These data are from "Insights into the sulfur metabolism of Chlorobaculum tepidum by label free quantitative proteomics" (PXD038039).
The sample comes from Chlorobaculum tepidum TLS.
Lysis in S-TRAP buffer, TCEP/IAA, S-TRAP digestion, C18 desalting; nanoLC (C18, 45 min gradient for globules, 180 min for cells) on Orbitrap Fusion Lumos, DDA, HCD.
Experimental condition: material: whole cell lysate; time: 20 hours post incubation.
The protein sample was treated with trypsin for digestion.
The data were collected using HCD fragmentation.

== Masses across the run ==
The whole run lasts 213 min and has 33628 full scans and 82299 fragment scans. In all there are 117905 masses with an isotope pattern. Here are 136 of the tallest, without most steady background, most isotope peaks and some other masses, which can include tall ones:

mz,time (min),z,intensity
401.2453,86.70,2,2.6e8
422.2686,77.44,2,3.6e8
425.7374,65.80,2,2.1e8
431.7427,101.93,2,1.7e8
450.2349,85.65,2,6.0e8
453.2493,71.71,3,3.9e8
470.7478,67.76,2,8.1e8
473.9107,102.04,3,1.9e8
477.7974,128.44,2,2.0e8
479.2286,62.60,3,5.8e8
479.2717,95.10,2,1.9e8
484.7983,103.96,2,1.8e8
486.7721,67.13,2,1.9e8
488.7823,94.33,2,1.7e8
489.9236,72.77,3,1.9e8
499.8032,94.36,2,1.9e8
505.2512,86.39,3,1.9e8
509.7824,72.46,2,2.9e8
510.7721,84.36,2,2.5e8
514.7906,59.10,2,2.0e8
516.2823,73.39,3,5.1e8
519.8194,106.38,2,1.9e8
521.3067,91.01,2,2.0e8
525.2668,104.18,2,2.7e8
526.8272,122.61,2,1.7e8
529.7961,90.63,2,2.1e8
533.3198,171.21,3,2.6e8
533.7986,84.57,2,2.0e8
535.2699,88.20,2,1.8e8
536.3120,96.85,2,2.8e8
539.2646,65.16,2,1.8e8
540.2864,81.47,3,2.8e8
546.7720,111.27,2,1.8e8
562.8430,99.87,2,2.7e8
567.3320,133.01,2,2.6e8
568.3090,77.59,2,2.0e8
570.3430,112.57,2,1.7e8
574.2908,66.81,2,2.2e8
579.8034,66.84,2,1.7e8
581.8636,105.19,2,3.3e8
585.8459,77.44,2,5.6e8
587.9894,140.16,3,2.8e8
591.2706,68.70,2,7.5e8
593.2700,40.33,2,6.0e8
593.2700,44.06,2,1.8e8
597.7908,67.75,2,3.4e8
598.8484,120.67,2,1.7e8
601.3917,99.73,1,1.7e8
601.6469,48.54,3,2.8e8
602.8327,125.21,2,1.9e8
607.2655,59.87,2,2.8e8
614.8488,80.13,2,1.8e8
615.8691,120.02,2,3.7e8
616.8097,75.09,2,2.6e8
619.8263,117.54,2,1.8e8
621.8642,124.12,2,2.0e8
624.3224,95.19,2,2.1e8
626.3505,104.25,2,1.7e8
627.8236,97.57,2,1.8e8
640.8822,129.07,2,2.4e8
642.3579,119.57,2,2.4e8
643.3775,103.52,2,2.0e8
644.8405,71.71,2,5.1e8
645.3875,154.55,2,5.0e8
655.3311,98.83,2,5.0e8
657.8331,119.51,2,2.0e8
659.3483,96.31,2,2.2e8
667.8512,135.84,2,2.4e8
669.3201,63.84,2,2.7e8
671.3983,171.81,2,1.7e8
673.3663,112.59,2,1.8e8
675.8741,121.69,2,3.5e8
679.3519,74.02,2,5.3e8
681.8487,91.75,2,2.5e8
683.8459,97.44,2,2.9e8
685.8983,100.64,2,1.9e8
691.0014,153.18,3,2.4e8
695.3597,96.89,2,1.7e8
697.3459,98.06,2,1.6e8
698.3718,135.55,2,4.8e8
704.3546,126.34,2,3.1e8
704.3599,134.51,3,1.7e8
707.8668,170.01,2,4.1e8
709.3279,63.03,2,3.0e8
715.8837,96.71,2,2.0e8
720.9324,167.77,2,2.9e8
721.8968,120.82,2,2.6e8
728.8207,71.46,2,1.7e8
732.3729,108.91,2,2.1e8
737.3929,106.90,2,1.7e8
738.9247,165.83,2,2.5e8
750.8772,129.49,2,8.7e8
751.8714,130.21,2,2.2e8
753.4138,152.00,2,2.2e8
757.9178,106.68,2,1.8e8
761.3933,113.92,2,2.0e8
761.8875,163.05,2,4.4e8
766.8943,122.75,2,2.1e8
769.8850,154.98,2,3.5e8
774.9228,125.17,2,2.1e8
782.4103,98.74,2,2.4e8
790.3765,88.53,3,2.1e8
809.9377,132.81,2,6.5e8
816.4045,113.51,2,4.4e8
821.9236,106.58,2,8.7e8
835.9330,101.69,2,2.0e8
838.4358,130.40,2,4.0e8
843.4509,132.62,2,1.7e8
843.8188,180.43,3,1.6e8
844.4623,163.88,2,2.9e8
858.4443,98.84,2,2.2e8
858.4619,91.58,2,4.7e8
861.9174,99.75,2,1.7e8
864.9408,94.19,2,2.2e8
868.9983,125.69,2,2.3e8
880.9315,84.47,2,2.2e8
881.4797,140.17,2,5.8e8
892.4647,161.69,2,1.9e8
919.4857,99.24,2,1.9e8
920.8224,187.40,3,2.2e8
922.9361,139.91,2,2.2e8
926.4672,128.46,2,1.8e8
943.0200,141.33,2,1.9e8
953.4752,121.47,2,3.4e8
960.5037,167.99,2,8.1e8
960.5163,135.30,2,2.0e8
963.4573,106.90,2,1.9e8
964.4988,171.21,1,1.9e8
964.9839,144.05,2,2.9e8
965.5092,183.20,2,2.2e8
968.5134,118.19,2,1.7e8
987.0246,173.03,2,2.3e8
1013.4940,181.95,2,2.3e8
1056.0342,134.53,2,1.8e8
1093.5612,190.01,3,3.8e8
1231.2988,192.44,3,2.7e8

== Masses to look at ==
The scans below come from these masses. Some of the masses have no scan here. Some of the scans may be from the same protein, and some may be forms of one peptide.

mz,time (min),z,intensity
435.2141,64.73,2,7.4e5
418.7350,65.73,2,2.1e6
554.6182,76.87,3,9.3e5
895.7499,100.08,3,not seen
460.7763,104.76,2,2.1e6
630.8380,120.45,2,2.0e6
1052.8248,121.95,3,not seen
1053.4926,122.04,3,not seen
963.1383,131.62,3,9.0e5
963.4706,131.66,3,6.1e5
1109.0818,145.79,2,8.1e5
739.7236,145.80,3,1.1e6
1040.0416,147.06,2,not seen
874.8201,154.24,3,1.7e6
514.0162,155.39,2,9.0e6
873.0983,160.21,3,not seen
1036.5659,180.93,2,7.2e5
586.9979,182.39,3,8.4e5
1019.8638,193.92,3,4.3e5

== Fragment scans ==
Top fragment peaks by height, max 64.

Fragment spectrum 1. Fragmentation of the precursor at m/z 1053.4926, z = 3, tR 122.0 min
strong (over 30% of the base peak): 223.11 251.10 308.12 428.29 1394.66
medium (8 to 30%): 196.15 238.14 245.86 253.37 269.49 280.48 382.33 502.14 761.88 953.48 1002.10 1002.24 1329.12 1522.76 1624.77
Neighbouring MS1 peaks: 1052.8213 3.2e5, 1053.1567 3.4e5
Peptide call: SYGMTTSDATYTNLQKPTENWGVSVSYR at M+2
Confidence: possible
Peak identities: 223.11: a2; 251.10: b2; 308.12: b3; 761.88: y13(2+); 953.48: y8; 1394.66: y12; 1522.76: y13

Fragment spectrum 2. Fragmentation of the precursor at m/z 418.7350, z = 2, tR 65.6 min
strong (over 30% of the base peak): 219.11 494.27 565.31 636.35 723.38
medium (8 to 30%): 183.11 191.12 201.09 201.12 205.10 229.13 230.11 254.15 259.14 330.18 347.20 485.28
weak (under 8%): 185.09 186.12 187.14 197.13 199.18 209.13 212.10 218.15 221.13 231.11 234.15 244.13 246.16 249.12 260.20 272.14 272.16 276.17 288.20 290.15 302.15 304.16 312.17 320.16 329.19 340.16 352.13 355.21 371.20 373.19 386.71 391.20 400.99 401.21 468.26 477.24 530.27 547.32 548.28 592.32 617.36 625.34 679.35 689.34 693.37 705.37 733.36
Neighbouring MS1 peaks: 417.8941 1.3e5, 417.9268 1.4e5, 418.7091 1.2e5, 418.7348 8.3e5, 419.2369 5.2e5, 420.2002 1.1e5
Peptide call: LSAAFTAR
Confidence: confident
Peak identities: 183.11: b2-H2O; 191.12: int(AF-CO); 201.12: b2; 212.10: int(SAA-H2O); 219.11: int(AF); 221.13: int(FT-CO); 229.13: y2-NH3; 230.11: int(SAA); 231.11: int(FT-H2O); 246.16: y2; 249.12: int(FT); 254.15: b3-H2O; 272.16: b3; 290.15: int(AAF); 302.15: int(AFT-H2O); 320.16: int(AFT); 329.19: y3-H2O; 330.18: y3-NH3; 347.20: y3; 391.20: int(AAFT); 477.24: y4-NH3; 494.27: y4; 548.28: y5-NH3; 565.31: y5; 636.35: y6; 705.37: y7-H2O; 723.38: y7

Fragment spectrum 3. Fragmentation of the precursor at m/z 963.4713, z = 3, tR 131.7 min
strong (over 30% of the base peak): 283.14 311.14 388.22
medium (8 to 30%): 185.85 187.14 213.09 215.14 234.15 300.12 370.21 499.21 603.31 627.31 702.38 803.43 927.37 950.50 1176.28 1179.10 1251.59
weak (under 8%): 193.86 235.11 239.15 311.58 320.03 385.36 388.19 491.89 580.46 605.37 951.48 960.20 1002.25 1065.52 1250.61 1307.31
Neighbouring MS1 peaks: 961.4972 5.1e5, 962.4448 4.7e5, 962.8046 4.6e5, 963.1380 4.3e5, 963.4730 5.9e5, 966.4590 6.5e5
Peptide call: YFLPDSAQKPMSGTINADFTVSGAPGSK at M+2
Confidence: probable
Peak identities: 187.14: int(TI-CO); 213.09: int(PD); 215.14: int(TI); 234.15: y2; 283.14: a2; 300.12: int(PDS); 311.14: b2; 370.21: y4-H2O; 388.22: y4; 499.21: int(PDSAQ); 603.31: y7; 627.31: int(PDSAQK); 702.38: y8; 803.43: y9; 950.50: y10; 1065.52: y11; 1250.61: y13

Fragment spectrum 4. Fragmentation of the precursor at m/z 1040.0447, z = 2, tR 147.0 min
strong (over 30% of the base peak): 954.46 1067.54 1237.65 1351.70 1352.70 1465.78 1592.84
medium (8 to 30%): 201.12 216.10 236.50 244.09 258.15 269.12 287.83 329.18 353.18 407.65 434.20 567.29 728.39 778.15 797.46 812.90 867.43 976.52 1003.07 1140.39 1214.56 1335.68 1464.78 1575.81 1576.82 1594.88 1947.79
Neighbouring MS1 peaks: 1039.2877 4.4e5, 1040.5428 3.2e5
Peptide call: GTQSLQLNGLLSNSVSGTFR
Confidence: probable
Peak identities: 201.12: int(SL); 216.10: int(QS); 269.12: b3-H2O; 329.18: int(QSL); 567.29: y5; 728.39: b7; 867.43: y8; 954.46: y9; 1067.54: y10; 1237.65: y12; 1351.70: y13; 1352.70: y13 isotope; 1464.78: y14; 1465.78: y14 isotope; 1575.81: y15-NH3; 1576.82: y15-NH3 isotope; 1592.84: y15

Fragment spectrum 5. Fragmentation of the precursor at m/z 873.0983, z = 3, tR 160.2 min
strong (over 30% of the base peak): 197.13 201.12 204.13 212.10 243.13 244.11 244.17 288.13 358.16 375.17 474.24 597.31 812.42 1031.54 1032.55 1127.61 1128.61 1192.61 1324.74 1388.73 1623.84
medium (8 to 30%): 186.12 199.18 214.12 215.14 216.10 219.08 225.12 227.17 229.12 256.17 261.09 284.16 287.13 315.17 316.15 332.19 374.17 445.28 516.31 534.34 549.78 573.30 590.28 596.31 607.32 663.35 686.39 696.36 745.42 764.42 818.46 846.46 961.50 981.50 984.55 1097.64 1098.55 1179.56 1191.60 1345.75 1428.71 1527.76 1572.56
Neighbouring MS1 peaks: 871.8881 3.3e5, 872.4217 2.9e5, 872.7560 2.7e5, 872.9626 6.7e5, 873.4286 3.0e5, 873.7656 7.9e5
Peptide call: GTFSDLEMLPVSIEHDGSSVALQGK
Confidence: probable
Peak identities: 186.12: y2-H2O; 204.13: y2; 284.16: int(PVS); 288.13: b3-H2O; 315.17: y3-NH3; 316.15: int(SDL); 332.19: y3; 358.16: int(DLE); 374.17: int(LEM); 375.17: b4-H2O; 445.28: y4; 516.31: y5; 549.78: y11(2+); 663.35: int(PVSIEH); 812.42: y16(2+); 846.46: y9; 961.50: y10; 1098.55: y11; 1623.84: y16

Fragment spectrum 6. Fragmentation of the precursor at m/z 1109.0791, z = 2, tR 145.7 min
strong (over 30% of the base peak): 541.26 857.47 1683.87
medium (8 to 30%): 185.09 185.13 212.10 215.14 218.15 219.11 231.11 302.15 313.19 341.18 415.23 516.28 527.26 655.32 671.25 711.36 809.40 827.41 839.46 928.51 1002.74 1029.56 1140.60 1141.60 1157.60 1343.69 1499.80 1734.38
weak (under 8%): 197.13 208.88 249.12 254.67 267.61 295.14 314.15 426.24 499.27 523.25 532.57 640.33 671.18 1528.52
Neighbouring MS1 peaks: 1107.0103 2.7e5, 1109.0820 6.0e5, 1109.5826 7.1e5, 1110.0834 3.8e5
Peptide call: LAFTTPSGVWQTAPGGTLDVAK
Confidence: probable
Peak identities: 185.09: int(PS); 185.13: b2; 197.13: int(TL-H2O); 212.10: int(PGG); 215.14: int(TL); 218.15: y2; 219.11: int(AF); 231.11: int(FT-H2O); 249.12: int(FT); 341.18: int(PSGV); 415.23: b4-H2O; 516.28: b5-H2O; 527.26: int(PSGVW); 541.26: int(PGGTLD); 655.32: int(PSGVWQ); 839.46: y9-H2O; 857.47: y9; 928.51: y10; 1029.56: y11; 1140.60: y12-NH3; 1141.60: y12-NH3 isotope; 1343.69: y13; 1683.87: y17

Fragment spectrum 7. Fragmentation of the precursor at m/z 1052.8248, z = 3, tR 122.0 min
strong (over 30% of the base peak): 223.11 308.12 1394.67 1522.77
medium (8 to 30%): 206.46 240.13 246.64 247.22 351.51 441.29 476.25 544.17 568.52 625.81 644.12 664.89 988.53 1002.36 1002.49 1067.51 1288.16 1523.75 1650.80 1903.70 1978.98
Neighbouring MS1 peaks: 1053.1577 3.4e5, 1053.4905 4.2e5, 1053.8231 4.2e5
Peptide call: SYGMTTSDATYTNLQKPTENWGVSVSYR
Confidence: possible
Peak identities: 223.11: a2; 308.12: b3; 1067.51: y9; 1394.67: y12; 1522.77: y13; 1650.80: y14; 1978.98: y17

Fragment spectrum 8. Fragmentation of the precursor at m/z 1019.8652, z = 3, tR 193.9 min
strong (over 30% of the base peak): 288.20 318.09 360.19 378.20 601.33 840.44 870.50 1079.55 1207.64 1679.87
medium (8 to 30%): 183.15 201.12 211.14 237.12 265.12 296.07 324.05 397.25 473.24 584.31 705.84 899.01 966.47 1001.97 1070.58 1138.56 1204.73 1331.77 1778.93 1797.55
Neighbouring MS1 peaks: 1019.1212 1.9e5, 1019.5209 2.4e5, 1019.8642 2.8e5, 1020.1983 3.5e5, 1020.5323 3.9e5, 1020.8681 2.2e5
Peptide call: SDDLSASIITYIVPIFDHAEGVIPTDLR
Confidence: probable
Peak identities: 183.15: int(PI-CO); 201.12: int(LS); 211.14: int(PI); 237.12: int(TY-CO); 265.12: int(TY); 288.20: y2; 318.09: b3; 360.19: int(ITY-H2O); 378.20: int(ITY); 473.24: int(PIFD); 584.31: y5-NH3; 601.33: y5; 840.44: y15(2+); 870.50: y8; 1070.58: y10; 1207.64: y11; 1679.87: y15; 1778.93: y16

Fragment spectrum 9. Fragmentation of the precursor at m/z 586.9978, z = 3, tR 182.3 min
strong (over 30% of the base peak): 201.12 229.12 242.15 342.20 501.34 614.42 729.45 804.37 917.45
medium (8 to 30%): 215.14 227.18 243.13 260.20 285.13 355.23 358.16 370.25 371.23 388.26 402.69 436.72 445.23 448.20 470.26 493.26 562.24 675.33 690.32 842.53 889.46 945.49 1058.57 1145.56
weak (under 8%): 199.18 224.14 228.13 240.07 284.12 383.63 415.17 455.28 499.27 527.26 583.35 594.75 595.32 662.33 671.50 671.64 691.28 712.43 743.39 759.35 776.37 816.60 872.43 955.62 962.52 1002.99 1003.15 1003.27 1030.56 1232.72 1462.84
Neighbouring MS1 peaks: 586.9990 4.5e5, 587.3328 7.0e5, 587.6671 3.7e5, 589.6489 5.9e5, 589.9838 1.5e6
Peptide call: LEFHYNLLDILQIK
Confidence: confident
Peak identities: 199.18: int(LL-CO); 201.12: int(LD-CO); 215.14: a2; 227.18: int(LL); 228.13: int(NL); 229.12: int(LD); 242.15: int(LQ); 243.13: b2; 260.20: y2; 285.13: int(FH); 342.20: int(LLD); 355.23: int(ILQ); 370.25: y3-H2O; 371.23: y3-NH3; 388.26: y3; 402.69: b6(2+); 415.17: int(HYN); 448.20: int(FHY); 455.28: int(LLDI); 470.26: int(DILQ); 499.27: a4; 501.34: y4; 527.26: b4; 562.24: int(FHYN); 614.42: y5; 662.33: a5; 690.32: b5; 712.43: y6-NH3; 729.45: y6; 776.37: a6; 804.37: b6; 842.53: y7; 889.46: a7; 917.45: b7; 955.62: y8; 1145.56: b9; 1232.72: y10

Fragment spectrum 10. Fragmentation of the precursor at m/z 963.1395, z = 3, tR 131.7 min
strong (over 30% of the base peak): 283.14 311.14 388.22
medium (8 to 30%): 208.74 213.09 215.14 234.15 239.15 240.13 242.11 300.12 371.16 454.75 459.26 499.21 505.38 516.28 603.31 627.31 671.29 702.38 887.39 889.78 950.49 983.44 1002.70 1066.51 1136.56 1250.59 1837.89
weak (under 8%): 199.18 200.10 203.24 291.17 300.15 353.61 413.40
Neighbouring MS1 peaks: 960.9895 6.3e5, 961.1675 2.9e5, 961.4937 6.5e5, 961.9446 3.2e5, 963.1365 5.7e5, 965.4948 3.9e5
Peptide call: YFLPDSAQKPMSGTINADFTVSGAPGSK at M+1
Confidence: probable
Peak identities: 200.10: int(AQ); 213.09: int(PD); 215.14: int(TI); 234.15: y2; 242.11: int(PGS); 283.14: a2; 291.17: y3; 300.12: int(PDS); 311.14: b2; 371.16: int(PDSA); 388.22: y4; 459.26: y5; 499.21: int(PDSAQ); 516.28: y6; 603.31: y7; 627.31: int(PDSAQK); 702.38: y8; 950.49: y10; 1136.56: y12; 1250.59: y13

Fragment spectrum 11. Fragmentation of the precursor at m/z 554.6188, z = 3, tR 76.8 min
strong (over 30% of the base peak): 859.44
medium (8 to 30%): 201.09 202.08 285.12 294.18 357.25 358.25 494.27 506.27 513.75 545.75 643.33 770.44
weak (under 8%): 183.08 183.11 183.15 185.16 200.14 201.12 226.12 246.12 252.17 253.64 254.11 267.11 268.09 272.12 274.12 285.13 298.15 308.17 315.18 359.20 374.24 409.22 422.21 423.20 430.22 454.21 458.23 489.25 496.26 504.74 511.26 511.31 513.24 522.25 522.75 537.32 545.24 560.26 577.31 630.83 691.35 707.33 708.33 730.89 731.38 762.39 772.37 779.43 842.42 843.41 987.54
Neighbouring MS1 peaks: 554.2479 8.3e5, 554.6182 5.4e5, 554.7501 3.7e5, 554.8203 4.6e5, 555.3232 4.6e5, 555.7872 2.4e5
Peptide call: NSTVSWKPANAPAYR
Confidence: confident
Peak identities: 202.08: b2; 253.64: y4(2+); 285.12: b3-H2O; 409.22: y3; 430.22: y8(2+); 489.25: y4-NH3; 494.27: y9(2+); 506.27: y4; 577.31: y5; 630.83: y11(2+); 691.35: y6; 730.89: y13(2+); 731.38: y13(2+) isotope; 762.39: y7; 842.42: y8-NH3; 859.44: y8; 987.54: y9

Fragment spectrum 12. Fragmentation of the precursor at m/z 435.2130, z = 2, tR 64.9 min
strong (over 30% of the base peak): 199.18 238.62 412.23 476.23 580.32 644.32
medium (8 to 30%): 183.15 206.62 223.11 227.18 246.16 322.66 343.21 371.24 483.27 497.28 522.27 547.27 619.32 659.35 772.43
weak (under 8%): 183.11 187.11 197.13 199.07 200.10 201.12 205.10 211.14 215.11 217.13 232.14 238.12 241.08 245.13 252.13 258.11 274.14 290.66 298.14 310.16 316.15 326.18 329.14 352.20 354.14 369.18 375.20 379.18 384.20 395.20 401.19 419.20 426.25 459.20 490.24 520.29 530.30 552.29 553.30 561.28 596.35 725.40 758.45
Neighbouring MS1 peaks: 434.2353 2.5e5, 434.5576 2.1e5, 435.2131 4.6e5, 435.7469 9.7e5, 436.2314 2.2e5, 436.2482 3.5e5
Peptide call: YSPFEAR
Confidence: probable
Peak identities: 223.11: a2; 246.16: y2; 310.16: y5(2+); 375.20: y3; 522.27: y4; 619.32: y5
Further peaks fit a co-eluting peptide: LLPAPM(ox)GR, charge 2, m/z 435.75; its peaks: 227.18: b2; 232.14: y2; 379.18: y3; 476.23: y4; 547.27: y5; 644.32: y6

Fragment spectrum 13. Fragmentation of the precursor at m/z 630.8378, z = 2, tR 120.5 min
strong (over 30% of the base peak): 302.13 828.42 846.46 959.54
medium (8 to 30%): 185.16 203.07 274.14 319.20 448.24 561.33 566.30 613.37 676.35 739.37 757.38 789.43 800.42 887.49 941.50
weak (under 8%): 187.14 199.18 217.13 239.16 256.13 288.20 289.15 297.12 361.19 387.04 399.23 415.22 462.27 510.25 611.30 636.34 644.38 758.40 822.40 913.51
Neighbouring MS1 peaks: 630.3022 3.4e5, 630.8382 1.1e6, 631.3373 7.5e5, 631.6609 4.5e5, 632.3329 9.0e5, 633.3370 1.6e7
Peptide call: SDVLGLDLETAK
Confidence: confident
Peak identities: 203.07: b2; 274.14: a3; 302.13: b3; 319.20: y3; 399.23: int(LGLD); 415.22: b4; 448.24: y4; 561.33: y5; 676.35: y6; 789.43: y7; 846.46: y8; 959.54: y9
Further peaks fit a co-eluting peptide: RPSDVTTAIQDATGM(ox)ALK, charge 3, m/z 630.99; its peaks: 757.38: b7; 822.40: y8; 828.42: b8; 941.50: b9

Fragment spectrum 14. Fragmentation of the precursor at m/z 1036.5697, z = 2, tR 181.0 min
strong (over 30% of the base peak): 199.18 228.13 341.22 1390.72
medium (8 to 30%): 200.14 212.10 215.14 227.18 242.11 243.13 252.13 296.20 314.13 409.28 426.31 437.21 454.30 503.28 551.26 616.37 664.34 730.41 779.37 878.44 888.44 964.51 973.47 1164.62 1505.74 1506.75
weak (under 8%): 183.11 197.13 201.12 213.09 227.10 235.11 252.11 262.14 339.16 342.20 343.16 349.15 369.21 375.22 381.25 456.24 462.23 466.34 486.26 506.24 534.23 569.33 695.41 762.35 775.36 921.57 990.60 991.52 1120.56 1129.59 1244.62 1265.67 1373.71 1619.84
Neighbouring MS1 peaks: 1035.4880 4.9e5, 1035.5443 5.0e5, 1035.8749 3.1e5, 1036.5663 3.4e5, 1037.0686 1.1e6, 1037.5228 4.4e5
Peptide call: ILNLLDPESLSFNLQIDK
Confidence: confident
Peak identities: 183.11: int(SL-H2O); 199.18: a2; 200.14: int(LN-CO); 201.12: int(SL); 213.09: int(DP); 227.10: int(PE); 227.18: b2; 228.13: int(LN); 235.11: int(SF); 262.14: y2; 314.13: int(PES); 341.22: b3; 342.20: int(LLD); 349.15: int(SFN); 375.22: y3; 426.31: a4; 454.30: b4; 456.24: int(NLLD); 462.23: int(LSFN); 486.26: y4-NH3; 503.28: y4; 616.37: y5; 730.41: y6; 964.51: y8; 1164.62: y10; 1390.72: y12; 1505.74: y13; 1506.75: y13 isotope

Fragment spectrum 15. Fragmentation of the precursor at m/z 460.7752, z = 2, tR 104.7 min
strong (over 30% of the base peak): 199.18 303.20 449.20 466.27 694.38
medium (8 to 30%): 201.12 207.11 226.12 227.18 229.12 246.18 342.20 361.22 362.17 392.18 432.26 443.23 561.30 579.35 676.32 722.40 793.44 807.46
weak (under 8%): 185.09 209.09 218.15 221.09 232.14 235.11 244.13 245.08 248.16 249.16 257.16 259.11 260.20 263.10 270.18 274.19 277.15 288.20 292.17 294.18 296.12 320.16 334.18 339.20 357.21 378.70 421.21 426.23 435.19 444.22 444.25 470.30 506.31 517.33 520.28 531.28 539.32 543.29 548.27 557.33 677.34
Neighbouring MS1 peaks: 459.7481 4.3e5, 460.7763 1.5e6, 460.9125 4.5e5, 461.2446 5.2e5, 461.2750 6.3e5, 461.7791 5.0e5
Peptide call: LIDIYGVK
Confidence: confident
Peak identities: 199.18: a2; 201.12: int(ID-CO); 221.09: int(YG); 227.18: b2; 229.12: int(ID); 246.18: y2; 249.16: int(IY-CO); 277.15: int(IY); 303.20: y3; 320.16: int(YGV); 334.18: int(IYG); 342.20: b3; 392.18: int(DIY); 449.20: int(DIYG); 466.27: y4; 579.35: y5; 694.38: y6; 807.46: y7

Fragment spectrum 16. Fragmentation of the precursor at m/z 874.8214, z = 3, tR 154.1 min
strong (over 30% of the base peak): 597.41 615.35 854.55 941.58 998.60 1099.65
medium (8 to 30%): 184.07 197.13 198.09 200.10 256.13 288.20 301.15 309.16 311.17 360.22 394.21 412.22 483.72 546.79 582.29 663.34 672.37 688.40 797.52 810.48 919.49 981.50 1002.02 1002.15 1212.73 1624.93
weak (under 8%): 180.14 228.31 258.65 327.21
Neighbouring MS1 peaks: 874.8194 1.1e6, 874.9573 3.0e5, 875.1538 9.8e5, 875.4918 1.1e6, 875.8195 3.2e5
Peptide call: GAATPAGTTATVPVNTITGSGSIPLVLR
Confidence: probable
Peak identities: 197.13: int(VP); 200.10: b3; 288.20: y2; 301.15: b4; 311.17: int(PVN); 412.22: int(PVNT); 597.41: y5; 797.52: y7; 854.55: y8; 941.58: y9; 981.50: b12-H2O; 998.60: y10; 1099.65: y11; 1212.73: y12

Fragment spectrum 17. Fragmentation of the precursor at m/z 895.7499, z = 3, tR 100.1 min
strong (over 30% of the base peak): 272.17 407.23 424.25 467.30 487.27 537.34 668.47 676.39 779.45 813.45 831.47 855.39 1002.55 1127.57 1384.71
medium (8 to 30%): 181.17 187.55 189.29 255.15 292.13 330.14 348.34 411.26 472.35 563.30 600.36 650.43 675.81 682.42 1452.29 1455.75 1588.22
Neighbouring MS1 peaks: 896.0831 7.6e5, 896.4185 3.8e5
Peptide call: SGFSGSGSFNGTGSASGIENAHLETSVK
Confidence: probable
Peak identities: 292.13: b3; 330.14: int(NGTG); 407.23: y7(2+); 563.30: y5; 676.39: y6; 813.45: y7; 1127.57: y10; 1384.71: y13; 1455.75: y14

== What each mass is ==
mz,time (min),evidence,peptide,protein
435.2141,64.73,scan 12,YSPFEAR,Translocation and assembly module TamB C-terminal domain-containing protein (Q8KFW2)
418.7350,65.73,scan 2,LSAAFTAR,Translocation and assembly module TamB C-terminal domain-containing protein (Q8KFW2)
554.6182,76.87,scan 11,NSTVSWKPANAPAYR,Translocation and assembly module TamB C-terminal domain-containing protein (Q8KFW2)
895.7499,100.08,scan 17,SGFSGSGSFNGTGSASGIENAHLETSVK,Translocation and assembly module TamB C-terminal domain-containing protein (Q8KFW2)
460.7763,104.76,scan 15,LIDIYGVK,Translocation and assembly module TamB C-terminal domain-containing protein (Q8KFW2)
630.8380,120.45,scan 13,SDVLGLDLETAK,Translocation and assembly module TamB C-terminal domain-containing protein (Q8KFW2)
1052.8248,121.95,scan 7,SYGMTTSDATYTNLQKPTENWGVSVSYR (uncertain),"Translocation and assembly module TamB C-terminal domain-containing protein (Q8KFW2), if the peptide is right"
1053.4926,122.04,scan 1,SYGMTTSDATYTNLQKPTENWGVSVSYR at M+2 (uncertain),"Translocation and assembly module TamB C-terminal domain-containing protein (Q8KFW2), if the peptide is right"
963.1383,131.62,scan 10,YFLPDSAQKPMSGTINADFTVSGAPGSK at M+1,Translocation and assembly module TamB C-terminal domain-containing protein (Q8KFW2)
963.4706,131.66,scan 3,YFLPDSAQKPMSGTINADFTVSGAPGSK at M+2,Translocation and assembly module TamB C-terminal domain-containing protein (Q8KFW2)
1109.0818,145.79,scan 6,LAFTTPSGVWQTAPGGTLDVAK,Translocation and assembly module TamB C-terminal domain-containing protein (Q8KFW2)
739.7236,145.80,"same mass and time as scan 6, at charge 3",LAFTTPSGVWQTAPGGTLDVAK,Translocation and assembly module TamB C-terminal domain-containing protein (Q8KFW2)
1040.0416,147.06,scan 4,GTQSLQLNGLLSNSVSGTFR,Translocation and assembly module TamB C-terminal domain-containing protein (Q8KFW2)
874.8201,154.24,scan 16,GAATPAGTTATVPVNTITGSGSIPLVLR,Translocation and assembly module TamB C-terminal domain-containing protein (Q8KFW2)
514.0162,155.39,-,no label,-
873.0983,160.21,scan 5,GTFSDLEMLPVSIEHDGSSVALQGK,Translocation and assembly module TamB C-terminal domain-containing protein (Q8KFW2)
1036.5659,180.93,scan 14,ILNLLDPESLSFNLQIDK,Translocation and assembly module TamB C-terminal domain-containing protein (Q8KFW2)
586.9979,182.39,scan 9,LEFHYNLLDILQIK,Translocation and assembly module TamB C-terminal domain-containing protein (Q8KFW2)
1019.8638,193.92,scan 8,SDDLSASIITYIVPIFDHAEGVIPTDLR,Translocation and assembly module TamB C-terminal domain-containing protein (Q8KFW2)

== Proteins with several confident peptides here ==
- Scans 2, 3, 4, 5, 6, 8, 9, 10, 11, 12, 13, 14, 15, 16 and 17: 14 peptides of Translocation and assembly module TamB C-terminal domain-containing protein (CT0208, Q8KFW2). These scans cover residues 160-174, 224-235, 299-341, 432-459, 761-768, 781-802, 815-834, 847-874, 914-948, 961-988, 1158-1171 and 1253-1260 of its 1505 residues. Scans 1 and 7 may belong here too.